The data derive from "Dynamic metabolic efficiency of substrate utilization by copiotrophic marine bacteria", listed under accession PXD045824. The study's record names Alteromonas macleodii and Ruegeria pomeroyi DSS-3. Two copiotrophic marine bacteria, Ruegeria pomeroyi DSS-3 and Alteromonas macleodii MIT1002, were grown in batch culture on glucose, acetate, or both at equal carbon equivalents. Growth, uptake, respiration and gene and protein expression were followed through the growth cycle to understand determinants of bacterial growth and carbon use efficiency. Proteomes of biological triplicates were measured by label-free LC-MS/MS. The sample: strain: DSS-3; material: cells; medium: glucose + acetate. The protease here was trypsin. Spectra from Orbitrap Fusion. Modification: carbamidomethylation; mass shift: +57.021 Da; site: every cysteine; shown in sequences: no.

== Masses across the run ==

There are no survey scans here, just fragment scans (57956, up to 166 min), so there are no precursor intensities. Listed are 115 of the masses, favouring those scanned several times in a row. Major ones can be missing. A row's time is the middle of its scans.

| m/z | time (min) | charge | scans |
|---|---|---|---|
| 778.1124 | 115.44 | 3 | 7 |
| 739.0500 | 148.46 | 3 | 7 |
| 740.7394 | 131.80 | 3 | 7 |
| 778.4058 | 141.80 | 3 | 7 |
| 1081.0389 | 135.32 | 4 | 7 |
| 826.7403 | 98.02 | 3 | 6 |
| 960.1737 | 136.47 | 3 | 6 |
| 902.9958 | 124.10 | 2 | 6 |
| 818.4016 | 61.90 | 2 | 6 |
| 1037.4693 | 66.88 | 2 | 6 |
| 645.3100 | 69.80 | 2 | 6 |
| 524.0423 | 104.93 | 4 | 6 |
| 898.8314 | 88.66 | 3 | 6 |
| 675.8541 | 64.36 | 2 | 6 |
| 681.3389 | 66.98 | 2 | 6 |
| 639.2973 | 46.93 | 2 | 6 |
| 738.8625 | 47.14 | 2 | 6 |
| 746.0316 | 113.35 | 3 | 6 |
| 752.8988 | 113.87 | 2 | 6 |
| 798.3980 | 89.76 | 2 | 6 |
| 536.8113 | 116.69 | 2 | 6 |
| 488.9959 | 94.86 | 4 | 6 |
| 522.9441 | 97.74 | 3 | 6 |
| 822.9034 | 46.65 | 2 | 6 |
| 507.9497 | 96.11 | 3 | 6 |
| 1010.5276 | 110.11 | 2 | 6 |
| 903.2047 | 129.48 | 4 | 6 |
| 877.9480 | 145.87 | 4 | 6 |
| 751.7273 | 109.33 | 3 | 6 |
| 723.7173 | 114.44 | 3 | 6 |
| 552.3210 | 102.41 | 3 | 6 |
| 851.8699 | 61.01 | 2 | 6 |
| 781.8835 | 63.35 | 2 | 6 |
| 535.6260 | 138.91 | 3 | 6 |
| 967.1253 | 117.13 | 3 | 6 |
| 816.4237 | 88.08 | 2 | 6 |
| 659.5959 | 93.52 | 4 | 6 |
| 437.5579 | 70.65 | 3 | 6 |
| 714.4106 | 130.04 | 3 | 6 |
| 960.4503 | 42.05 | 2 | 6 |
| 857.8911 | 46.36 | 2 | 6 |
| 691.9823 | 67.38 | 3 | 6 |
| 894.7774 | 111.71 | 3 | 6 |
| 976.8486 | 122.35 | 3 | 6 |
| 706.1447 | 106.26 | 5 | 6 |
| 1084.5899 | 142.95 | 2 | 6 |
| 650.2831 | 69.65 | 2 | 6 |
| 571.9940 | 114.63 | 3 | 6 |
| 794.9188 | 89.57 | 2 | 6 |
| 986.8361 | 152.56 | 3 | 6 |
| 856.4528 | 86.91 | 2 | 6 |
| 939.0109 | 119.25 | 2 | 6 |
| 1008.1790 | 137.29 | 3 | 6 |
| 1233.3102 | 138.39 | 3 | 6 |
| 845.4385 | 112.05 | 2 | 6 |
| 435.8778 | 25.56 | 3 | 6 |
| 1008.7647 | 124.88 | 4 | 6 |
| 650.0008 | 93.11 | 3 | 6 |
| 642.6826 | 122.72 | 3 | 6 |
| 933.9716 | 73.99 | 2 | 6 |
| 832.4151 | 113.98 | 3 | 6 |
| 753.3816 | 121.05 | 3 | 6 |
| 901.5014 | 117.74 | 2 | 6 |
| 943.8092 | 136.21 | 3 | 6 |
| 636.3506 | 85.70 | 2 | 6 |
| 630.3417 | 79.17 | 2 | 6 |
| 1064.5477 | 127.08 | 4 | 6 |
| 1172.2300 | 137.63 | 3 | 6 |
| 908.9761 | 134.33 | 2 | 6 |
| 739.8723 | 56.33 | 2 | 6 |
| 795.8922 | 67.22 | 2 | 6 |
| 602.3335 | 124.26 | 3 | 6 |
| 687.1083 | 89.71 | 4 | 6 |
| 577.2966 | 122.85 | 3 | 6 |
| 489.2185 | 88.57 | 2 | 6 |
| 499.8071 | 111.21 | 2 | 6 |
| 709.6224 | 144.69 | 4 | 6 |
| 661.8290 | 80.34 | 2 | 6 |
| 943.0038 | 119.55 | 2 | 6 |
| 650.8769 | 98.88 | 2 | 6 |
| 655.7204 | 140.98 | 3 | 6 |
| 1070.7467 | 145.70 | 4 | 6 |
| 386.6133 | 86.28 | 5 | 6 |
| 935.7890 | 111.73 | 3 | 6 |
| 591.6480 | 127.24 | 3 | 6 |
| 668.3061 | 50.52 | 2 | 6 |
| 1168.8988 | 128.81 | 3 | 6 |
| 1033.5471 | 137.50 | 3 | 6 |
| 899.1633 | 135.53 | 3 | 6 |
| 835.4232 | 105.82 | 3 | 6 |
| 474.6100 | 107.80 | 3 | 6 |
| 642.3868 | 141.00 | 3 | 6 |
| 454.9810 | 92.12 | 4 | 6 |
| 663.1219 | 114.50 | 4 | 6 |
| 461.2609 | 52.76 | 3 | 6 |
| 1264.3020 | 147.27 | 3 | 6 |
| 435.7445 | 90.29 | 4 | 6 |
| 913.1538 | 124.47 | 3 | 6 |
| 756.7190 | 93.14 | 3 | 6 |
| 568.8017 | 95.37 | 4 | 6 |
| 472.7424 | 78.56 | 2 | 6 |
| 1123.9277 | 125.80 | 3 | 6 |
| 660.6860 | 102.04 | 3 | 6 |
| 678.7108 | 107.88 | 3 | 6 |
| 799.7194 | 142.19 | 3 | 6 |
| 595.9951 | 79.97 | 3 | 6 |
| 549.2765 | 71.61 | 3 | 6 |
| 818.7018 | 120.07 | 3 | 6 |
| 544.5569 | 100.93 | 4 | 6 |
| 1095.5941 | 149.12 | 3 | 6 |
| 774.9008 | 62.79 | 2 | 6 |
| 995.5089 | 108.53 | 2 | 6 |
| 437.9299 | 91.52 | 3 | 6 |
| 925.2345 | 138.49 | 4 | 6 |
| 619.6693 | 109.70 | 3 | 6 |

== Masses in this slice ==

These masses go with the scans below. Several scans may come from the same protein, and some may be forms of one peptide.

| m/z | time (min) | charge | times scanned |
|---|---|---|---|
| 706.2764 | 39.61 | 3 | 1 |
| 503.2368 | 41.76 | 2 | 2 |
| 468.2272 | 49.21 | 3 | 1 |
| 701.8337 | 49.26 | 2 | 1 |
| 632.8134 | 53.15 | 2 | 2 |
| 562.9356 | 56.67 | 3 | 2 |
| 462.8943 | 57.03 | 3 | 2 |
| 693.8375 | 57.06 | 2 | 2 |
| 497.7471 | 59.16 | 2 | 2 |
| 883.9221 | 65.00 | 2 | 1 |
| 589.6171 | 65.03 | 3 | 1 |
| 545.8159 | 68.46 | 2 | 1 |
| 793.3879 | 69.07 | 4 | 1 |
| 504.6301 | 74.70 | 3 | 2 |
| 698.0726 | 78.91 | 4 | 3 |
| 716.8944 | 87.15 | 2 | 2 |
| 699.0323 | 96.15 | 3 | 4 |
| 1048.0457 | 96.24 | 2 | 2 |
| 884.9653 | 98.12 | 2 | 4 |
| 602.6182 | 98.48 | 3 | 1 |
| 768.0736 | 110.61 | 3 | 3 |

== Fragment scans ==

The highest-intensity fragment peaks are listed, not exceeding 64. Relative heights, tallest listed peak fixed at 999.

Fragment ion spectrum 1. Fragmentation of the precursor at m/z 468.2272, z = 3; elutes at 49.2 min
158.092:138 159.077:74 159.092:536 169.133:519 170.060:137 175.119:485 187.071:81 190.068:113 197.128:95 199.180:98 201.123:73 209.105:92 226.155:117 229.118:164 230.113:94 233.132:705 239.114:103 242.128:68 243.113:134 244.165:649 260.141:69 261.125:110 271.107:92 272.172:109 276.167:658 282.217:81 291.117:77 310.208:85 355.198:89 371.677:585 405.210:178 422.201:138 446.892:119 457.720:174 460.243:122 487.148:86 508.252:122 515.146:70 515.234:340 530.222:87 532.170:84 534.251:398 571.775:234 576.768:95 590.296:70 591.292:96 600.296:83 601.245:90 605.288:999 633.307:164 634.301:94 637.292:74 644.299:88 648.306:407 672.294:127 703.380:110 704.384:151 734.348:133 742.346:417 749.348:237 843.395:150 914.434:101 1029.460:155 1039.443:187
Ion assignments: y1 (175.119) | y2 (276.167) | y3 (405.210) | y4 (534.251) | y5 (605.288) | y6 (742.346) | y6^2+ (371.677) | y7 (843.395) | y7^2+ (422.201) | y8 (914.434) | y8^2+ (457.720) | y9 (1029.460) | y9^2+ (515.234) | y10^2+ (571.775) | b2 (261.125) | y1-NH3 (158.092) | b2-CH4SO (197.128) | b2-H2O (243.113) | a2 (233.132) | parent-CH4SO^3+ (446.892) | int DA-CO (159.077) | int DA (187.071) | int ID-CO (201.123) | int HA (209.105) | int ID (229.118) | int TH (239.114)
ID: M[Oxidation]LIDATHAEETR
How sure: 0.99
Protein: Ribonuclease E (rne, Q5LS75)
Further peaks fit a co-eluting peptide: DREEAAPEFADR, 3+, precursor 469.22. Ions: y4 (508.252) | b4 (530.222) | y5 (637.292) | b6 (672.294) | y6 (734.348)

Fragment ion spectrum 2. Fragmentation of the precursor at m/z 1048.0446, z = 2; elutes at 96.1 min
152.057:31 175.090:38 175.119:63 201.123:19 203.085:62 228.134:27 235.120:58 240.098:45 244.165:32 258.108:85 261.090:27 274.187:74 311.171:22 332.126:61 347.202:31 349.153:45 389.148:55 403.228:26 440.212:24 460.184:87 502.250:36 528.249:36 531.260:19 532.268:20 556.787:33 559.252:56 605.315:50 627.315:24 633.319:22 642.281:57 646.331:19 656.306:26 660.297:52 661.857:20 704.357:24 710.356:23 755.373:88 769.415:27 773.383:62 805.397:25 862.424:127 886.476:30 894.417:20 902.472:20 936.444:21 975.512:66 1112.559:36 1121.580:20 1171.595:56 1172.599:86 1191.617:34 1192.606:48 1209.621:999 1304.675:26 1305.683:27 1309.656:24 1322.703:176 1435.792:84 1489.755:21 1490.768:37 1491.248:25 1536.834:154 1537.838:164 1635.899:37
Ion assignments: y1 (175.119) | y2 (274.187) | y3 (403.228) | y4 (532.268) | y5 (633.319) | y6 (704.357) | y7 (805.397) | y8 (862.424) | y9 (975.512) | y10 (1112.559) | y10^2+ (556.787) | y11 (1209.621) | y11^2+ (605.315) | y12 (1322.703) | y12^2+ (661.857) | y13 (1435.792) | y14 (1536.834) | y15 (1635.899) | b2 (203.085) | b3 (332.126) | b4 (460.184) | b5 (559.252) | b6 (660.297) | b7 (773.383) | b8 (886.476) | y11-H2O (1191.617) | y11-NH3 (1192.606) | y12-H2O (1304.675) | y12-NH3 (1305.683) | b6-H2O (642.281) | b7-H2O (755.373) | a2 (175.090) | a5 (531.260) | int VT (201.123) | int QV (228.134) | int PH (235.120) | int EQ-H2O (240.098) | int EQ (258.108) | int ME (261.090) | int MEQ (389.148) | y14 M+1 (1537.838)
ID: AMEQVTLLPHLGTATEEVR
How sure: 0.99
Protein: D-isomer specific 2-hydroxyacid dehydrogenase family protein (SPO0913, Q5LUY9)

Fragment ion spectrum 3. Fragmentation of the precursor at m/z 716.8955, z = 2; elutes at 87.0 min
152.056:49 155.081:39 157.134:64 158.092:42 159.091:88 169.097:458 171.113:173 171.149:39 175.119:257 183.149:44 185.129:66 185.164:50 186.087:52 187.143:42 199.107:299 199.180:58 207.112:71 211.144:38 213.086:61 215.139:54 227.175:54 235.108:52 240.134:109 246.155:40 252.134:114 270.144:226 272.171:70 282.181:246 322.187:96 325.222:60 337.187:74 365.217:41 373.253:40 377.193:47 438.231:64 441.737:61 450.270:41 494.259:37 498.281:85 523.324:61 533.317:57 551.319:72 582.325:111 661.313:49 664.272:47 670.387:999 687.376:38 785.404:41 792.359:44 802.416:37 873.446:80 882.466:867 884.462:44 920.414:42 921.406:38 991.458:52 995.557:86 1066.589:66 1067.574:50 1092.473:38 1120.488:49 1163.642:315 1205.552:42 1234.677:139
Ion assignments: y1 (175.119) | y3 (373.253) | y6 (670.387) | y8 (882.466) | y8^2+ (441.737) | y9 (995.557) | y9^2+ (498.281) | y10 (1066.589) | y11 (1163.642) | y11^2+ (582.325) | y12 (1234.677) | b2 (199.107) | b3 (270.144) | b5 (438.231) | b6 (551.319) | y1-NH3 (158.092) | b3-H2O (252.134) | a2 (171.113) | a6 (523.324) | int AL-CO (157.134) | int PA (169.097) | int LP-CO (183.149) | int AL (185.129) | int LP (211.144) | int PD (213.086) | int APA (240.134) | int PAL (282.181) | int PAPA (337.187) | int PAPAL (450.270) | int PALPD (494.259)
ID: TPAPALPDPAEVVR
How sure: 0.99
Protein: Tautomerase, putative (SPO1474, Q5LTE0)

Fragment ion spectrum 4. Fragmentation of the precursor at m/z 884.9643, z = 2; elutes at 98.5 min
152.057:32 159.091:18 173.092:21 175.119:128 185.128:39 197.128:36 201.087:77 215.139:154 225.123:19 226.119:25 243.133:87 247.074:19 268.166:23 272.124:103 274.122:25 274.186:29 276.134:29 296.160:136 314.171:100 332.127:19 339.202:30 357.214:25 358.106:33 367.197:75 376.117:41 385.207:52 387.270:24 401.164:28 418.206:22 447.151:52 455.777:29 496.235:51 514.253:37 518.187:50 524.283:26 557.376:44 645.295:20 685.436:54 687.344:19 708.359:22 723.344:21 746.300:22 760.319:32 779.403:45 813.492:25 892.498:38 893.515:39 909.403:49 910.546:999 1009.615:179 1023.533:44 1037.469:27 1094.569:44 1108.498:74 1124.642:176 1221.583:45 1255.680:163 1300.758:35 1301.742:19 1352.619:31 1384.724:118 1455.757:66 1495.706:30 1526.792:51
Ion assignments: y1 (175.119) | y2 (274.186) | y3 (387.270) | y5 (557.376) | y7 (685.436) | y8 (813.492) | y9 (910.546) | y9^2+ (455.777) | y10 (1009.615) | y11 (1124.642) | y12 (1255.680) | y13 (1384.724) | y14 (1455.757) | y15 (1526.792) | b2 (243.133) | b3 (314.171) | b4 (385.207) | b5 (514.253) | b6 (645.295) | b7 (760.319) | y9-NH3 (893.515) | b2-H2O (225.123) | b3-H2O (296.160) | b4-H2O (367.197) | b5-H2O (496.235) | a2 (215.139) | a4 (357.214) | int AE-CO (173.092) | int IA (185.128) | int VP (197.128) | int AE (201.087) | int PQ (226.119) | int MD (247.074) | int AAE (272.124) | int AEM (332.127) | int EMD-H2O (358.106) | int EMD (376.117) | int AEMD (447.151) | int PQGAGL (524.283)
ID: EIAAEMDVPQGAGLIVR
How sure: 0.99
Protein: Ribonuclease E (rne, Q5LS75)

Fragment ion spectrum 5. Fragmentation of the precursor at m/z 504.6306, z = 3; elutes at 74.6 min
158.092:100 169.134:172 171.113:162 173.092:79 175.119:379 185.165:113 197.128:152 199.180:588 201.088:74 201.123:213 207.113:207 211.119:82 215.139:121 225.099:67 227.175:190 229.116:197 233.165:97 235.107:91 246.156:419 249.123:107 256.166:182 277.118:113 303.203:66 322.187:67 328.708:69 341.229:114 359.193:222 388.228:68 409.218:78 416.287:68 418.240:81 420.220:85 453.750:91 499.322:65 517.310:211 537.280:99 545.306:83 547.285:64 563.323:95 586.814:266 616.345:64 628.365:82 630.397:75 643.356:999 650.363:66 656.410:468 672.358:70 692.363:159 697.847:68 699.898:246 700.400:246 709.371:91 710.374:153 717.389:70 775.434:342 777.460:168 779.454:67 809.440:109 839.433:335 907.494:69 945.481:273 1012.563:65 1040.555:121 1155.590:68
Ion assignments: y1 (175.119) | y2 (246.156) | y5 (545.306) | y6 (616.345) | y7 (717.389) | y9 (945.481) | y11^2+ (586.814) | y12^2+ (643.356) | y13^2+ (699.898) | b2 (227.175) | y1-NH3 (158.092) | y11-NH3 (1155.590) | a2 (199.180) | int IAR (341.229) | y13^2+ M+1 (700.400)
ID: LLIARPMTAAVEAR
How sure: 0.99
Protein: D-isomer specific 2-hydroxyacid dehydrogenase family protein (SPO0913, Q5LUY9)
Further peaks fit a co-eluting peptide: VEFIVTAAR, 2+, precursor 503.29. Ions: b2 (229.116) | y4 (418.240) | y5 (517.310) | y6 (630.397) | y7 (777.460)

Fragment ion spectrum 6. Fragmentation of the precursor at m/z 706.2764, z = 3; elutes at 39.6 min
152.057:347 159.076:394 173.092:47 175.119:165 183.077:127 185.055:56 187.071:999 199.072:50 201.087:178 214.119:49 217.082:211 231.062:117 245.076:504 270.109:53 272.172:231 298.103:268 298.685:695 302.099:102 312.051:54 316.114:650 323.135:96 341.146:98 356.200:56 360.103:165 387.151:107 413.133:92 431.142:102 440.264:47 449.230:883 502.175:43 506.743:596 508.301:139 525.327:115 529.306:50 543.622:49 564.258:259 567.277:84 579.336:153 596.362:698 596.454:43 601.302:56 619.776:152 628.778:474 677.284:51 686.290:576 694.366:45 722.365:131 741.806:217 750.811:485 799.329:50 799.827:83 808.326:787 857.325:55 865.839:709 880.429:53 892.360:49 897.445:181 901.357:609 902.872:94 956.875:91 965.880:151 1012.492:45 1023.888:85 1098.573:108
Ion assignments: y1 (175.119) | y2 (272.172) | y4 (525.327) | y5 (596.362) | y5^2+ (298.685) | y6^2+ (356.200) | y8 (897.445) | y8^2+ (449.230) | y9^2+ (506.743) | y10^2+ (564.258) | y11^2+ (628.778) | y12^2+ (686.290) | y13^2+ (750.811) | y14^2+ (808.326) | y15^2+ (865.839) | y16^2+ (901.357) | y17^2+ (965.880) | b2 (187.071) | b3 (316.114) | b4 (387.151) | b5 (502.175) | y4-NH3 (508.301) | y5-NH3 (579.336) | y6-NH3 (694.366) | y8-NH3 (880.429) | y11-H2O^2+ (619.776) | y12-H2O^2+ (677.284) | y13-H2O^2+ (741.806) | y15-NH3^2+ (857.325) | y16-H2O^2+ (892.360) | y17-H2O^2+ (956.875) | b3-H2O (298.103) | a2 (159.076) | int EA-CO (173.092) | int EA-H2O (183.077) | int EA (201.087) | int DE-CO (217.082) | int DD (231.062) | int DE (245.076) | int ADD (302.099) | int DDE (360.103) | int DEAD (431.142)
ID: ADEADDEDEDDGEDAPRPR
How sure: 0.99
Protein: Ribonuclease E (rne, Q5LS75)

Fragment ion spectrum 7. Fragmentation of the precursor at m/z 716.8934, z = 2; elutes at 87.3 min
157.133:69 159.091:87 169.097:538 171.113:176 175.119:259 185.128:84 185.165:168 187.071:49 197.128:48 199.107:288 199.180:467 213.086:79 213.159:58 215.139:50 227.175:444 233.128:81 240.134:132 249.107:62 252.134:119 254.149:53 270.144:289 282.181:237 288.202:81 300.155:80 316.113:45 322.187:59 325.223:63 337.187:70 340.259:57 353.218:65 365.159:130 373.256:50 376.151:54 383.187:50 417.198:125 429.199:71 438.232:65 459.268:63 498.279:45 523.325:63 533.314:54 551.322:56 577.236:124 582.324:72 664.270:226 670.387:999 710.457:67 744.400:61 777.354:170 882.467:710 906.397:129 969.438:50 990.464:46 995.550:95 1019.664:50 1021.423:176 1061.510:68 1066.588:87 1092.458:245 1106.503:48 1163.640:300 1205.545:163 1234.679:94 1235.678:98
Same precursor as scan 3 and at about the same time. Shared peaks include that scan's y6, y8, y9, y9^2+, y10, y11, y11^2+ and y12.
Ion assignments: y1 (175.119) | y3 (373.256) | y6 (670.387) | y8 (882.467) | y9 (995.550) | y9^2+ (498.279) | y10 (1066.588) | y11 (1163.640) | y11^2+ (582.324) | y12 (1234.679) | b2 (199.107) | b3 (270.144) | b5 (438.232) | b6 (551.322) | b3-H2O (252.134) | a2 (171.113) | a6 (523.325) | int AL-CO (157.133) | int PA (169.097) | int AL (185.128) | int PD (213.086) | int APA (240.134) | int PAL (282.181) | int AEV (300.155) | int PAPA (337.187) | int APAL (353.218) | y12 M+1 (1235.678)
ID: TPAPALPDPAEVVR
How sure: 0.99
Protein: Tautomerase, putative (SPO1474, Q5LTE0)

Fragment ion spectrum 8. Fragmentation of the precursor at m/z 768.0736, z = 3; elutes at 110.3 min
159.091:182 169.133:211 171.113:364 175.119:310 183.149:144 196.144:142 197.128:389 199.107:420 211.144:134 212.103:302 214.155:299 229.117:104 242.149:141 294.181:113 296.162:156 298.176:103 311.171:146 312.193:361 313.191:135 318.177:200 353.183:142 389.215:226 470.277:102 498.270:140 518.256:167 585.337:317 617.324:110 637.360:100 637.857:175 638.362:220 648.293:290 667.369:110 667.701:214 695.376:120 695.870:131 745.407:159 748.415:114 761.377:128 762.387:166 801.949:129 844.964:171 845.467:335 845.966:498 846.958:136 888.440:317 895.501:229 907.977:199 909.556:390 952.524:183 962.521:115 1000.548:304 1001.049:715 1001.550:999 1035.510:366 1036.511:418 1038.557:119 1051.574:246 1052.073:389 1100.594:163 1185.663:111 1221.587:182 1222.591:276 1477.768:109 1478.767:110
Ion assignments: y1 (175.119) | y5 (585.337) | y8 (909.556) | y10 (1185.663) | y12 (1477.768) | b2 (242.149) | b3 (313.191) | b6 (498.270) | b17^2+ (907.977) | y4-H2O (470.277) | y6-NH3 (667.369) | b3-NH3 (296.162) | b4-NH3 (353.183) | a2 (214.155) | parent-NH3^3+ (762.387) | y12 M+1 (1478.767)
ID: QIAGAGLDVYEFEPKVPEALR
How sure: 0.90
Protein: D-isomer specific 2-hydroxyacid dehydrogenase family protein (SPO0913, Q5LUY9)

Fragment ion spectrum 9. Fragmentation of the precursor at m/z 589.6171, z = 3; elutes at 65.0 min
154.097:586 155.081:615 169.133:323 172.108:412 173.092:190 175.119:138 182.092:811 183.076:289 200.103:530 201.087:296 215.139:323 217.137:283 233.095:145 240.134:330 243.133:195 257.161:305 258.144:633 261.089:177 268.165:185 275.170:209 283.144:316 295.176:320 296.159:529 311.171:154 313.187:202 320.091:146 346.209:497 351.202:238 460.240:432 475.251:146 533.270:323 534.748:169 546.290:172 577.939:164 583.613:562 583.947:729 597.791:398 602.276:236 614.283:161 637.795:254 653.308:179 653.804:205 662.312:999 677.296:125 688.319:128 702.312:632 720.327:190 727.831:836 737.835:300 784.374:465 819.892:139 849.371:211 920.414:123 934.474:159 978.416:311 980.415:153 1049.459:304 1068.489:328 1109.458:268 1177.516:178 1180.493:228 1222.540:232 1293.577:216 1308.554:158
Ion assignments: y2 (275.170) | y3 (346.209) | y4 (475.251) | y5 (546.290) | y9^2+ (533.270) | y10^2+ (597.791) | y11^2+ (662.312) | y12^2+ (727.831) | y13^2+ (784.374) | y14^2+ (819.892) | b2 (200.103) | b3 (313.187) | b6 (702.312) | y2-H2O (257.161) | y2-NH3 (258.144) | y11-H2O^2+ (653.308) | y11-NH3^2+ (653.804) | b2-H2O (182.092) | b2-NH3 (183.076) | b3-H2O (295.176) | b3-NH3 (296.159) | b10-H2O^2+ (602.276) | b11-H2O^2+ (637.795) | b13-H2O^2+ (737.835) | a2 (172.108) | parent-H2O^3+ (583.613) | parent-NH3^3+ (583.947) | int AE-CO (173.092) | int AE (201.087) | int ME-CO (233.095) | int ME (261.089)
ID: QALMEEERAYAEAQK
How sure: 0.99
Protein: Ribonuclease E (rne, Q5LS75)

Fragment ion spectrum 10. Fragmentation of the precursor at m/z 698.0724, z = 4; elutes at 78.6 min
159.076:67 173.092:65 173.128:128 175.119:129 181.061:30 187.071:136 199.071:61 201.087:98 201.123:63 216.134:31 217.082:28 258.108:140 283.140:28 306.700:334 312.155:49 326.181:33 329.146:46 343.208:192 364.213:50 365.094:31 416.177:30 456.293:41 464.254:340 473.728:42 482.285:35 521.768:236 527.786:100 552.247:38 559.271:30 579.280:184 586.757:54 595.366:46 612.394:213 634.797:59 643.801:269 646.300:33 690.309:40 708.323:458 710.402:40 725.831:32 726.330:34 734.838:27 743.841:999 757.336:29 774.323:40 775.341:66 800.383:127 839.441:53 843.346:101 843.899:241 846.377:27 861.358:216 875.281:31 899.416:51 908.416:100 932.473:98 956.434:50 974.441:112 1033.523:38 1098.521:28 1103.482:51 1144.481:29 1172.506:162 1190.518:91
Ion assignments: y1 (175.119) | y3 (343.208) | y5 (612.394) | y5^2+ (306.700) | y6^2+ (364.213) | y8^2+ (464.254) | y9^2+ (521.768) | y10^2+ (579.280) | y11^2+ (643.801) | y12^2+ (708.323) | y13^2+ (743.841) | y14^2+ (800.383) | y15^2+ (843.899) | y16^2+ (908.416) | b2 (187.071) | b3 (258.108) | b4 (329.146) | b5 (416.177) | b8 (774.323) | b9 (861.358) | b10 (974.441) | b11 (1103.482) | b11^2+ (552.247) | b12 (1190.518) | y3-NH3 (326.181) | y4-NH3 (482.285) | y5-NH3 (595.366) | y7-NH3 (839.441) | y11-H2O^2+ (634.797) | y13-H2O^2+ (734.838) | y16-H2O^2+ (899.416) | b9-H2O (843.346) | b10-H2O (956.434) | b12-H2O (1172.506) | b12-H2O^2+ (586.757) | a2 (159.076) | int AE-CO (173.092) | int SI-CO (173.128) | int ES-H2O (199.071) | int AE (201.087) | int SI (201.123) | int SK (216.134) | int ES (217.082)
ID: ADAASKDDSIESIAEEDDAEDLRPAR
How sure: 0.99
Protein: Ribonuclease E (rne, Q5LS75)

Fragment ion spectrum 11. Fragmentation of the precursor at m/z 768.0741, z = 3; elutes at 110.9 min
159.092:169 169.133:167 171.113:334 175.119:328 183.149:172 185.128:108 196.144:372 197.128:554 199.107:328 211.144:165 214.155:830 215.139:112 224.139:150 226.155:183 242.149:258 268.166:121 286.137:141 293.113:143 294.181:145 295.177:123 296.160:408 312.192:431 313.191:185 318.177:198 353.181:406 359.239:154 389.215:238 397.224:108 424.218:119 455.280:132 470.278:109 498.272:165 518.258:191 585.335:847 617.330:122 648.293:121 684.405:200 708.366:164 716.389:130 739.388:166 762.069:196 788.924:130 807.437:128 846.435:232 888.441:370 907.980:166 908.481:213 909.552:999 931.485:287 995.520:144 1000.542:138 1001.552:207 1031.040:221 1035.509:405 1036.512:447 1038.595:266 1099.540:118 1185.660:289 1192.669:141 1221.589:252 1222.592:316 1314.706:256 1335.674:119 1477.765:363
Same precursor as scan 8. Shared peaks include that scan's b3, b6, b17^2+, y1, y5, y8, y10 and y12.
Ion assignments: y1 (175.119) | y3 (359.239) | y5 (585.335) | y6 (684.405) | y8 (909.552) | y8^2+ (455.280) | y9 (1038.595) | y10 (1185.660) | y11 (1314.706) | y12 (1477.765) | y12^2+ (739.388) | y13^2+ (788.924) | y14^2+ (846.435) | y16^2+ (931.485) | y18^2+ (995.520) | y19^2+ (1031.040) | b2 (242.149) | b3 (313.191) | b6 (498.272) | b17^2+ (907.980) | y4-H2O (470.278) | b2-H2O (224.139) | b3-H2O (295.177) | b3-NH3 (296.160) | b4-NH3 (353.181) | b5-NH3 (424.218) | b8-H2O (708.366) | b9-H2O (807.437) | b11-H2O (1099.540) | a2 (214.155) | parent-H2O^3+ (762.069) | int VP-CO (169.133) | int GL (171.113) | int IA (185.128) | int VP (197.128) | int PK (226.155) | int YE (293.113) | b17^2+ M+1 (908.481)
ID: QIAGAGLDVYEFEPKVPEALR
How sure: 0.99
Protein: D-isomer specific 2-hydroxyacid dehydrogenase family protein (SPO0913, Q5LUY9)

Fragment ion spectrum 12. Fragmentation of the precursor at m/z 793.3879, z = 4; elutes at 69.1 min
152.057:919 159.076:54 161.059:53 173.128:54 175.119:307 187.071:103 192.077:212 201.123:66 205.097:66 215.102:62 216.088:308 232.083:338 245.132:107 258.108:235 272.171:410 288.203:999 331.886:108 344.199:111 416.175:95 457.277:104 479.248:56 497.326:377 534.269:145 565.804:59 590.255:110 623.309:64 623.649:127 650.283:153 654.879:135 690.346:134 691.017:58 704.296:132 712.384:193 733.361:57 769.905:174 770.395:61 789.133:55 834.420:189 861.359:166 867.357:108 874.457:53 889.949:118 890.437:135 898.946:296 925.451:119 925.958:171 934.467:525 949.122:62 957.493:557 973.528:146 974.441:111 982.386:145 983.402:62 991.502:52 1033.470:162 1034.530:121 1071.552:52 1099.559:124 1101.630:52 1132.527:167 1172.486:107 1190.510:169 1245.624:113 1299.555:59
Against scan 10, this peptide measures about 381.26 Da heavier. The peaks in common include that scan's b2, b3, b5, b9, b10, b12 and y1. Shifted by that mass, divided by the ion's charge: that scan's y5^2+ to 497.326 (y8^2+ here), y8^2+ to 654.879 (y11^2+ here), y9^2+ to 712.384 (y12^2+ here), y10^2+ to 769.905 (y13^2+ here), y11^2+ to 834.420 (y14^2+ here).
Ion assignments: y1 (175.119) | y2 (272.171) | y8^2+ (497.326) | y8^3+ (331.886) | y11^2+ (654.879) | y12^2+ (712.384) | y13^2+ (769.905) | y14^2+ (834.420) | y15^2+ (898.946) | y16^2+ (934.467) | y16^3+ (623.309) | y18^2+ (1034.530) | b2 (187.071) | b3 (258.108) | b5 (416.175) | b9 (861.359) | b10 (974.441) | b12 (1190.510) | y15-H2O^2+ (889.949) | y15-NH3^2+ (890.437) | y16-H2O^2+ (925.451) | y16-NH3^2+ (925.958) | b25-NH3^2+ (1299.555) | a2 (159.076) | parent-NH3^4+ (789.133) | int SI-CO (173.128) | int SI (201.123)
ID: ADAASKDDSIESIAEEDDAEDLRPARKPR
How sure: 0.99
Protein: Ribonuclease E (rne, Q5LS75)

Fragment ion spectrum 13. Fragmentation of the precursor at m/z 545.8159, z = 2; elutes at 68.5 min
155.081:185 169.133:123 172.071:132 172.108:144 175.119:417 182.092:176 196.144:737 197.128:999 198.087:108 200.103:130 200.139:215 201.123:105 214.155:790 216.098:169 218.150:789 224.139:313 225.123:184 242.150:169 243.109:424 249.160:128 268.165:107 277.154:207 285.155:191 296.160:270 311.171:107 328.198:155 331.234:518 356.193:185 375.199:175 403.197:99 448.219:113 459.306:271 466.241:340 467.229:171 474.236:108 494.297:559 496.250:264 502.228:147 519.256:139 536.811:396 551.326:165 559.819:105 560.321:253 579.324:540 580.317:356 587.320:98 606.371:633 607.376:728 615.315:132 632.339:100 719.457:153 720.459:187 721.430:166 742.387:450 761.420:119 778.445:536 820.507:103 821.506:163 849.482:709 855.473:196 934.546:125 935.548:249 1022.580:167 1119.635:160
Ion assignments: y2 (218.150) | y3 (331.234) | y4 (494.297) | y5 (607.376) | y6 (721.430) | y7 (778.445) | y8 (849.482) | b2 (242.150) | y2-H2O (200.139) | y2-NH3 (201.123) | y7-NH3 (761.420) | b2-H2O (224.139) | b2-NH3 (225.123) | b3-NH3 (296.160) | b5-H2O (466.241) | b5-NH3 (467.229) | b6-H2O (579.324) | b7-H2O (742.387) | b8-H2O (855.473) | a2 (214.155) | parent-H2O^2+ (536.811) | int GN (172.071) | int AGN (243.109) | int IY-CO (249.160) | int IY (277.154) | int GNI (285.155) | int LAGN (356.193) | int GNIY (448.219)
ID: QLAGNIYLAK
How sure: 0.99
Protein: Ribonuclease E (rne, Q5LS75)
Further peaks fit a co-eluting peptide: QAVTNPSNTIFGVKR, 3+, precursor 544.63. Ions: y1 (175.119) | b2 (200.103) | y4 (459.306) | y5 (606.371) | y6 (719.457) | y7 (820.507) | y8 (934.546)

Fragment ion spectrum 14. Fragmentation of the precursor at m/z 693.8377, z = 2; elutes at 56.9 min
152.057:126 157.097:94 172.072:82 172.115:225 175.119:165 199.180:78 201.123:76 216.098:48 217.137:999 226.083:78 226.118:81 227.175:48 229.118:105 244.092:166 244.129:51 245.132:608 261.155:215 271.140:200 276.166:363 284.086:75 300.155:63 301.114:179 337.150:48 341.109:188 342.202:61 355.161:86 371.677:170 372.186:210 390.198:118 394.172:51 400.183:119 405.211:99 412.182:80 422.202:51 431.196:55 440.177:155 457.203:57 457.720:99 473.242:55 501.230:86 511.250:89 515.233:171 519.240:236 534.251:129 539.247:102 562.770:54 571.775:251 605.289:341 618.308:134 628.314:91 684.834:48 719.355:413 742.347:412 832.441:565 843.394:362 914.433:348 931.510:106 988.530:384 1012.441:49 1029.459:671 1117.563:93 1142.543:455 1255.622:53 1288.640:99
Against scan 1, this peptide measures about 16.00 Da lighter. Shared peaks include scan 1's y6^2+, y7, y7^2+, y8, y8^2+, y9, y9^2+ and y10^2+. Moved by the same mass: that scan's b2 to 245.132.
Ion assignments: y1 (175.119) | y2 (276.166) | y3 (405.211) | y4 (534.251) | y5 (605.289) | y6 (742.347) | y6^2+ (371.677) | y7 (843.394) | y7^2+ (422.202) | y8 (914.433) | y8^2+ (457.720) | y9 (1029.459) | y9^2+ (515.233) | y10 (1142.543) | y10^2+ (571.775) | y11 (1255.622) | y11^2+ (628.314) | b2 (245.132) | b4 (473.242) | y9-NH3 (1012.441) | y10-H2O^2+ (562.770) | a2 (217.137) | parent-H2O^2+ (684.834) | int LI-CO (199.180) | int ID-CO (201.123) | int LI (227.175) | int ID (229.118) | int IDA (300.155) | int LID (342.202)
ID: MLIDATHAEETR
How sure: 0.99
Protein: Ribonuclease E (rne, Q5LS75)
Further peaks fit a co-eluting peptide: VGNEGVITVEENK, 2+, precursor 694.36. Ions: b2 (157.097) | y2 (261.155) | b3 (271.140) | y3 (390.198) | b4 (400.183) | b5 (457.203) | y4 (519.240) | y5 (618.308) | y6 (719.355) | y7 (832.441) | y8 (931.510) | y9 (988.530) | y12 (1288.640)

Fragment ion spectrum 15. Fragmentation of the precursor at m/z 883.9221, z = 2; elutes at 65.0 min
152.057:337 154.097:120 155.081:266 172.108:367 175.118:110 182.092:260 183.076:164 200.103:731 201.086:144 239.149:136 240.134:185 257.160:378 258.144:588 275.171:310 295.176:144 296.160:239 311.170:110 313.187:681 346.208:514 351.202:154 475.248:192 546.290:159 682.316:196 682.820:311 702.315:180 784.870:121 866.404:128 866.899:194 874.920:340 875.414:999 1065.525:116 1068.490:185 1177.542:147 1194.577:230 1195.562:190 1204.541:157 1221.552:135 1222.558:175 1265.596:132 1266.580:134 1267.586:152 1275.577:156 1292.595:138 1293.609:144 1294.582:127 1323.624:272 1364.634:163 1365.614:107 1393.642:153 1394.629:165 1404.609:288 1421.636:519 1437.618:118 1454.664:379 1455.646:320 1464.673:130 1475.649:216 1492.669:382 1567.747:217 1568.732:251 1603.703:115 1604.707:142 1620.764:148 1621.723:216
Same neutral mass as scan 9, in a different charge state and at about the same time. Shared peaks include that scan's b2, b3, b6, y2, y3, y4 and y5.
Ion assignments: y2 (275.171) | y3 (346.208) | y4 (475.248) | y5 (546.290) | y9 (1065.525) | y10 (1194.577) | y11 (1323.624) | y12 (1454.664) | y13 (1567.747) | b2 (200.103) | b3 (313.187) | b6 (702.315) | b10 (1221.552) | b11 (1292.595) | b12 (1421.636) | b13 (1492.669) | b14 (1620.764) | y2-H2O (257.160) | y2-NH3 (258.144) | y10-NH3 (1177.542) | y12-NH3 (1437.618) | y14-NH3 (1621.723) | b2-H2O (182.092) | b2-NH3 (183.076) | b3-H2O (295.176) | b3-NH3 (296.160) | b10-NH3 (1204.541) | b11-NH3 (1275.577) | b12-NH3 (1404.609) | b13-NH3 (1475.649) | b14-NH3 (1603.703) | a2 (172.108) | a12 (1393.642) | a13 (1464.673) | parent-H2O^2+ (874.920) | parent-NH3^2+ (875.414) | int AE (201.086) | b10 M+1 (1222.558) | b11 M+1 (1293.609) | b14-NH3 M+1 (1604.707)
ID: QALMEEERAYAEAQK
How sure: 0.99
Protein: Ribonuclease E (rne, Q5LS75)

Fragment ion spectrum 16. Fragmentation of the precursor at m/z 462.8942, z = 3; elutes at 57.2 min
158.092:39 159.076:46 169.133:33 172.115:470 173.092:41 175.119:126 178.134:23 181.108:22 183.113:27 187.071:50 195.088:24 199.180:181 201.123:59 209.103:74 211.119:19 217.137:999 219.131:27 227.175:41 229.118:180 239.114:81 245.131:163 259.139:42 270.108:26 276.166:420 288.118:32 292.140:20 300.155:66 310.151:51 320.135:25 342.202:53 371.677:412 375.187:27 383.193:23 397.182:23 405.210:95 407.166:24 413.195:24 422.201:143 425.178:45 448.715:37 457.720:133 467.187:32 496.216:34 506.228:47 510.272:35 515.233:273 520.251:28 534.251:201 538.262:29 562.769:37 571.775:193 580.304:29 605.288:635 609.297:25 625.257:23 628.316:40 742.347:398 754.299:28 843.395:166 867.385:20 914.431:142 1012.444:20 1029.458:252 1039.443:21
Same neutral mass as scan 14, in a different charge state and at about the same time. The peaks in common include scan 14's y7, y7^2+, y8, y8^2+, y9, y9^2+, y10^2+ and y11^2+.
Ion assignments: y1 (175.119) | y2 (276.166) | y3 (405.210) | y4 (534.251) | y5 (605.288) | y6 (742.347) | y6^2+ (371.677) | y7 (843.395) | y7^2+ (422.201) | y8 (914.431) | y8^2+ (457.720) | y9 (1029.458) | y9^2+ (515.233) | y10^2+ (571.775) | y11^2+ (628.316) | b2 (245.131) | y1-NH3 (158.092) | y2-NH3 (259.139) | y7-H2O^2+ (413.195) | y8-H2O^2+ (448.715) | y9-H2O^2+ (506.228) | y10-H2O^2+ (562.769) | a2 (217.137) | int DA-CO (159.076) | int AT (173.092) | int HA-CO (181.108) | int DA (187.071) | int LI-CO (199.180) | int ID-CO (201.123) | int HA (209.103) | int TH-CO (211.119) | int LI (227.175) | int ID (229.118) | int TH (239.114) | int DAT-H2O (270.108) | int DAT (288.118) | int ATH-H2O (292.140) | int IDA (300.155) | int ATH (310.151) | int LID (342.202) | int DATH (425.178) | int HAEE (467.187)
ID: MLIDATHAEETR
How sure: 0.99
Protein: Ribonuclease E (rne, Q5LS75)

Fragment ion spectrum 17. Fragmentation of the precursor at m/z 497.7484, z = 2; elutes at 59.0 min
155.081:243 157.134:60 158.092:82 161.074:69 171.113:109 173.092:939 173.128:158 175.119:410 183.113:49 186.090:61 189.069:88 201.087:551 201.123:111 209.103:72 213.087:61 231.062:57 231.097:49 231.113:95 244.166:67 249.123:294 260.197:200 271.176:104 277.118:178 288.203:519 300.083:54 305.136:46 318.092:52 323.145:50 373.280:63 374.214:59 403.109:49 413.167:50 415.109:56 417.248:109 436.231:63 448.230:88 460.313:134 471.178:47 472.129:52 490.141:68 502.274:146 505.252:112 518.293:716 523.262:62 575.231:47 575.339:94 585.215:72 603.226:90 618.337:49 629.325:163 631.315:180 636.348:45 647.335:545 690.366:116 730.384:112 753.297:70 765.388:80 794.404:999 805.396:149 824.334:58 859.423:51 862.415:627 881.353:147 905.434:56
Ion assignments: y1 (175.119) | y2 (288.203) | y3 (417.248) | y4 (518.293) | y5 (647.335) | y6 (794.404) | b2 (201.087) | y1-NH3 (158.092) | y2-NH3 (271.176) | y5-H2O (629.325) | y7-H2O (905.434) | a2 (173.092) | int ET-H2O (213.087) | int ET (231.097) | int EF-CO (249.123) | int EF (277.118)
ID: AEFETEIR
How sure: 0.90
Protein: D-isomer specific 2-hydroxyacid dehydrogenase family protein (SPO0913, Q5LUY9)
Further peaks fit a co-eluting peptide: MGDDDSLLK, 2+, precursor 497.23. Ions: b2 (189.069) | y2 (260.197) | y3 (373.280) | y4 (460.313) | y5 (575.339) | y6 (690.366) | y7 (805.396) | y8 (862.415)

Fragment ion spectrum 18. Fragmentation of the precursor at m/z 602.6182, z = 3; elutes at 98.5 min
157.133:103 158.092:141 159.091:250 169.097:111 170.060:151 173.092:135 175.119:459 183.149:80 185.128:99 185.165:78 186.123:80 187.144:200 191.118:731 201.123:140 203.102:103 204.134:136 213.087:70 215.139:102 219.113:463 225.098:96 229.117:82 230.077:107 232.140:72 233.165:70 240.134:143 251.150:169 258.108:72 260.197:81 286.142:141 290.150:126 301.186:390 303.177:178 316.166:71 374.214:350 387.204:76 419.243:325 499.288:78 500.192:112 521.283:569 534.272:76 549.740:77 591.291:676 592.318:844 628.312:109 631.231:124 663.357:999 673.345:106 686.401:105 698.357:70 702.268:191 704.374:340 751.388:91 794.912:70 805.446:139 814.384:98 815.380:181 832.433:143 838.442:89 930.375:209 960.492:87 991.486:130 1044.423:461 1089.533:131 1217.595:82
Ion assignments: y1 (175.119) | y2 (232.140) | y3 (303.177) | y4 (374.214) | y5 (521.283) | y6 (592.318) | y7 (663.357) | y10 (991.486) | b5 (500.192) | b6 (631.231) | b7 (702.268) | b9 (930.375) | b10 (1044.423) | y1-NH3 (158.092) | int AAF (290.150) | int MAL (316.166)
ID: SSMGHMALDNVAAFAAGR
How sure: 0.99
Protein: D-isomer specific 2-hydroxyacid dehydrogenase family protein (SPO0913, Q5LUY9)
Further peaks fit a co-eluting peptide: AFLEKQEQQIGDLMR, 3+, precursor 602.64. Ions: b2 (219.113) | y3 (419.243) | y4 (534.272) | y5 (591.291) | y6 (704.374) | y7 (832.433) | y8 (960.492) | y9 (1089.533) | y10 (1217.595)

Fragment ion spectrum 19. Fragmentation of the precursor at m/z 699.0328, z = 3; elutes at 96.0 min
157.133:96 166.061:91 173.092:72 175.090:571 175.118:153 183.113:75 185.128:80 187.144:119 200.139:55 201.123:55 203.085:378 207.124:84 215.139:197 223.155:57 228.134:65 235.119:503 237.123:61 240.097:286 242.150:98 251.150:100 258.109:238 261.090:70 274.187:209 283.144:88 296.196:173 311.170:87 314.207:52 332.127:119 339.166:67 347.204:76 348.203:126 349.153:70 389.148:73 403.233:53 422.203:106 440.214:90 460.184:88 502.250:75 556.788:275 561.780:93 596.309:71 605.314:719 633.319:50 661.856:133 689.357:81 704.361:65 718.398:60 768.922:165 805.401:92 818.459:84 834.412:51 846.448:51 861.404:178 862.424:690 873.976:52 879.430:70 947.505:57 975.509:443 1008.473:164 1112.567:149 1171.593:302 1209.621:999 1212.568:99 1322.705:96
Same neutral mass as scan 2, at another charge and at about the same time. Shared peaks include that scan's y8, y9, y10, y10^2+, y11, y11^2+, y12 and y12^2+.
Ion assignments: y1 (175.118) | y2 (274.187) | y3 (403.233) | y5 (633.319) | y6 (704.361) | y7 (805.401) | y8 (862.424) | y9 (975.509) | y10 (1112.567) | y10^2+ (556.788) | y11 (1209.621) | y11^2+ (605.314) | y12 (1322.705) | y12^2+ (661.856) | y13^2+ (718.398) | y14^2+ (768.922) | y15^2+ (818.459) | b2 (203.085) | b3 (332.127) | b4 (460.184) | y11-H2O^2+ (596.309) | y16-NH3^2+ (873.976) | a2 (175.090) | int TA (173.092) | int VT-H2O (183.113) | int TL-CO (187.144) | int QV-CO (200.139) | int VT (201.123) | int PH-CO (207.124) | int TL (215.139) | int HL-CO (223.155) | int QV (228.134) | int PH (235.119) | int EQ-H2O (240.097) | int HL (251.150) | int EQ (258.109) | int ME (261.090) | int VTL-H2O (296.196) | int VTL (314.207) | int LPH (348.203) | int MEQ (389.148)
ID: AMEQVTLLPHLGTATEEVR
How sure: 0.99
Protein: D-isomer specific 2-hydroxyacid dehydrogenase family protein (SPO0913, Q5LUY9)

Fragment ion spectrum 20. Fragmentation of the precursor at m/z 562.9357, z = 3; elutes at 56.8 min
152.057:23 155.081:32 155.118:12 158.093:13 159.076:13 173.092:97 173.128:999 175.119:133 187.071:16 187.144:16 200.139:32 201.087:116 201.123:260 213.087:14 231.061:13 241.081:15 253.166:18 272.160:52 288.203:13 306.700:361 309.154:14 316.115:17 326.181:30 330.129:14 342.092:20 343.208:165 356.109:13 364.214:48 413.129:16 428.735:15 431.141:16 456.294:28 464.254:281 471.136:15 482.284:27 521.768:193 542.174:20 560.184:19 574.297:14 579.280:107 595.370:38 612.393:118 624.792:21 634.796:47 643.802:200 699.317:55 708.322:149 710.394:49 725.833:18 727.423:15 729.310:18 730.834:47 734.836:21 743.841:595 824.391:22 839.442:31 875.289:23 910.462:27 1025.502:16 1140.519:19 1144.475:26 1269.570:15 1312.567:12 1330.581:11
Relative to scan 10, this peptide measures about 1102.48 Da lighter. Recurring here: scan 10's y5^2+, y6^2+, y8^2+, y9^2+, y10^2+, y11^2+, y12^2+ and y13^2+.
Ion assignments: y1 (175.119) | y3 (343.208) | y5 (612.393) | y5^2+ (306.700) | y6 (727.423) | y6^2+ (364.214) | y7^2+ (428.735) | y8^2+ (464.254) | y9^2+ (521.768) | y10^2+ (579.280) | y11^2+ (643.802) | y12^2+ (708.322) | y13^2+ (743.841) | b2 (201.123) | b3 (272.160) | y1-NH3 (158.093) | y3-NH3 (326.181) | y4-NH3 (482.284) | y5-NH3 (595.370) | y6-NH3 (710.394) | y7-NH3 (839.442) | y9-NH3 (1025.502) | y10-NH3 (1140.519) | y11-NH3 (1269.570) | y11-H2O^2+ (634.796) | y12-H2O^2+ (699.317) | y13-H2O^2+ (734.836) | a2 (173.128) | int DA-CO (159.076) | int AE-CO (173.092) | int DA (187.071) | int AE (201.087) | int DD (231.061) | int DAE (316.115) | int AEE (330.129) | int EDDA (431.141)
ID: SIAEEDDAEDLRPAR
How sure: 0.99
Protein: Ribonuclease E (rne, Q5LS75)

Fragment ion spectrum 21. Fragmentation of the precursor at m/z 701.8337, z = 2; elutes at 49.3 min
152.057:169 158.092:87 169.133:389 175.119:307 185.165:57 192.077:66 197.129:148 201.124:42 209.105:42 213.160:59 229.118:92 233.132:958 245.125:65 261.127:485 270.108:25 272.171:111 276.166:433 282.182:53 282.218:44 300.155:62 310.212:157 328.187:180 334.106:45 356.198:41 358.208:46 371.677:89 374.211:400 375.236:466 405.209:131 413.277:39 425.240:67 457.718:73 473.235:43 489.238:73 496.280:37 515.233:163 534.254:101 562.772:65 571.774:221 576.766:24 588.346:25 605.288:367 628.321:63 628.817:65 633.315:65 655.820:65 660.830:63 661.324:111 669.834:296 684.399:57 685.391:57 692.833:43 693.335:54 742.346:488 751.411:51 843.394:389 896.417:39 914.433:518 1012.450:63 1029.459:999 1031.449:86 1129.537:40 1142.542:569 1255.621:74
The same neutral mass as scan 1, in a different charge state and at about the same time. Shared peaks include that scan's y6, y6^2+, y7, y8, y8^2+, y9, y9^2+ and y10^2+.
Ion assignments: y1 (175.119) | y2 (276.166) | y3 (405.209) | y4 (534.254) | y5 (605.288) | y6 (742.346) | y6^2+ (371.677) | y7 (843.394) | y8 (914.433) | y8^2+ (457.718) | y9 (1029.459) | y9^2+ (515.233) | y10 (1142.542) | y10^2+ (571.774) | y11 (1255.621) | y11^2+ (628.321) | b2 (261.127) | b3 (374.211) | b4 (489.238) | b6 (661.324) | y1-NH3 (158.092) | y8-H2O (896.417) | y10-H2O^2+ (562.772) | b2-CH4SO (197.129) | b3-CH4SO (310.212) | b3-H2O (356.198) | b4-CH4SO (425.240) | b5-CH4SO (496.280) | a2 (233.132) | parent-CH4SO^2+ (669.834) | parent-H2O^2+ (692.833) | int ID-CO (201.124) | int HA (209.105) | int ID (229.118) | int IDA (300.155) | y11^2+ M+1 (628.817) | parent-H2O^2+ M+1 (693.335)
ID: M[Oxidation]LIDATHAEETR
How sure: 0.99
Protein: Ribonuclease E (rne, Q5LS75)

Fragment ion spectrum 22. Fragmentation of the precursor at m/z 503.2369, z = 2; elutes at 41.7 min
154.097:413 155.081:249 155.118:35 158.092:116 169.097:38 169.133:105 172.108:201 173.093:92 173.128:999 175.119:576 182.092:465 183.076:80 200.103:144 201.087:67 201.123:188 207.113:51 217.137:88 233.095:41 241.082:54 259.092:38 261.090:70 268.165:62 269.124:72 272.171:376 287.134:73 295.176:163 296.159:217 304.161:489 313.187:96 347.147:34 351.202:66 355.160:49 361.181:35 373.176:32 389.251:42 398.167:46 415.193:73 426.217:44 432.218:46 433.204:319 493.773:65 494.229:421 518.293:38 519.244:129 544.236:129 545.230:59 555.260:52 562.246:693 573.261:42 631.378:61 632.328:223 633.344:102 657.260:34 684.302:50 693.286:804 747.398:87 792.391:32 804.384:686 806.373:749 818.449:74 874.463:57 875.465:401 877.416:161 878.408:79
Against scan 9, this peptide measures about 761.37 Da lighter. Recurring here: scan 9's b2 and b3. Shifted by that mass, divided by the ion's charge: that scan's y12^2+ to 347.147 (y5^2+ here).
Ion assignments: y1 (175.119) | y2 (304.161) | y3 (433.204) | y4 (562.246) | y5 (693.286) | y5^2+ (347.147) | y6 (806.373) | b2 (200.103) | b3 (313.187) | y1-NH3 (158.092) | y2-NH3 (287.134) | y3-H2O (415.193) | y4-H2O (544.236) | b2-H2O (182.092) | b2-NH3 (183.076) | b3-H2O (295.176) | b3-NH3 (296.159) | b4-H2O (426.217) | b5-H2O (555.260) | b6-H2O (684.302) | a2 (172.108) | parent-H2O^2+ (494.229) | int ME-CO (233.095) | int EE-H2O (241.082) | int EE (259.092) | int ME (261.090)
ID: QALMEEER
How sure: 0.99
Protein: Ribonuclease E (rne, Q5LS75)
Further peaks fit a co-eluting peptide: KGADIETLR, 2+, precursor 501.78. Ions: y3 (389.251) | y4 (518.293) | y5 (631.378) | y8 (874.463)

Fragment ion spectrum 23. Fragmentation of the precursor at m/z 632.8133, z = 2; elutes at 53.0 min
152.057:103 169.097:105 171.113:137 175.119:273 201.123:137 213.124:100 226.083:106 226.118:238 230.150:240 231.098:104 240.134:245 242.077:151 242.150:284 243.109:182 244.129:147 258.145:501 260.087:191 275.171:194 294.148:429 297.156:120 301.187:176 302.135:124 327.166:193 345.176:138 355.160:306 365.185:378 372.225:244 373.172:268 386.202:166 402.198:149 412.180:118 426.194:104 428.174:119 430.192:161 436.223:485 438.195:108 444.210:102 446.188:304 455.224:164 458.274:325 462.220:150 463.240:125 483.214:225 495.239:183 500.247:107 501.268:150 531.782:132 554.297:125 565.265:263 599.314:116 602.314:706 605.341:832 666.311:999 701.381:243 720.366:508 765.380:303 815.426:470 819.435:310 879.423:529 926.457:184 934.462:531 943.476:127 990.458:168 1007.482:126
Ion assignments: y1 (175.119) | y4 (458.274) | y5 (605.341) | y6 (720.366) | y7 (819.435) | y8 (934.462) | y9^2+ (531.782) | b4 (446.188) | b4-H2O (428.174)
ID: SDKDVDFPVSR
How sure: 0.99
Protein: D-isomer specific 2-hydroxyacid dehydrogenase family protein (SPO0913, Q5LUY9)
Further peaks fit a co-eluting peptide: SGLQNVTEAAM[Oxidation]K, 2+, precursor 632.81. Ions: b3 (258.145) | y2 (294.148) | y3 (365.185) | b4 (386.202) | y4 (436.223) | b5 (500.247) | y5 (565.265) | b6 (599.314) | y6 (666.311) | y7 (765.380) | y8 (879.423) | y9 (1007.482)

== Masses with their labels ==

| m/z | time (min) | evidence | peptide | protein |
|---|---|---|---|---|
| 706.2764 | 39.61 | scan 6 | ADEADDEDEDDGEDAPRPR | rne |
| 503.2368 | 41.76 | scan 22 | QALMEEER | rne |
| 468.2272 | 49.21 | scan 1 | M[Oxidation]LIDATHAEETR | rne |
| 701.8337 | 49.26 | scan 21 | M[Oxidation]LIDATHAEETR | rne |
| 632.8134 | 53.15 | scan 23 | SDKDVDFPVSR | D-isomer specific 2-hydroxyacid dehydrogenase family protein (Q5LUY9) |
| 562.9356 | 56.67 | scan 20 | SIAEEDDAEDLRPAR | rne |
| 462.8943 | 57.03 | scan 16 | MLIDATHAEETR | rne |
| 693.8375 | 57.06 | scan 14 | MLIDATHAEETR | rne |
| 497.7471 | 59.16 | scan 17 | AEFETEIR | D-isomer specific 2-hydroxyacid dehydrogenase family protein (Q5LUY9) |
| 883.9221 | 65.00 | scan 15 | QALMEEERAYAEAQK | rne |
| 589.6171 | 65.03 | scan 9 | QALMEEERAYAEAQK | rne |
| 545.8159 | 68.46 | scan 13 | QLAGNIYLAK | rne |
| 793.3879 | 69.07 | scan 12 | ADAASKDDSIESIAEEDDAEDLRPARKPR | rne |
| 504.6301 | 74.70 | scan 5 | LLIARPMTAAVEAR | D-isomer specific 2-hydroxyacid dehydrogenase family protein (Q5LUY9) |
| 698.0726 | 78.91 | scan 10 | ADAASKDDSIESIAEEDDAEDLRPAR | rne |
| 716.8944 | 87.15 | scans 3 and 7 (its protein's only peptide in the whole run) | TPAPALPDPAEVVR | Tautomerase, putative (Q5LTE0) (rests on one peptide) |
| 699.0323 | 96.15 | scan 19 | AMEQVTLLPHLGTATEEVR | D-isomer specific 2-hydroxyacid dehydrogenase family protein (Q5LUY9) |
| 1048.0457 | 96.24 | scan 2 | AMEQVTLLPHLGTATEEVR | D-isomer specific 2-hydroxyacid dehydrogenase family protein (Q5LUY9) |
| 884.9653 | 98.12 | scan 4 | EIAAEMDVPQGAGLIVR | rne |
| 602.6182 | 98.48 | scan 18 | SSMGHMALDNVAAFAAGR | D-isomer specific 2-hydroxyacid dehydrogenase family protein (Q5LUY9) |
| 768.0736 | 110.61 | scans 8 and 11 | QIAGAGLDVYEFEPKVPEALR | D-isomer specific 2-hydroxyacid dehydrogenase family protein (Q5LUY9) |

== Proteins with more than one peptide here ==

- Scans 1, 4, 6, 9, 10, 12, 13, 14, 15, 16, 20, 21 and 22: 9 peptides of Ribonuclease E (rne, Q5LS75). These scans cover residues 5-16, 37-46, 87-101, 227-245, 249-277 and 347-363 of its 993 residues.
- Scans 2, 5, 8, 11, 17, 18, 19 and 23: 6 peptides of D-isomer specific 2-hydroxyacid dehydrogenase family protein (SPO0913, Q5LUY9). These scans cover residues 3-16, 19-26, 179-189 and 253-310 of its 317 residues.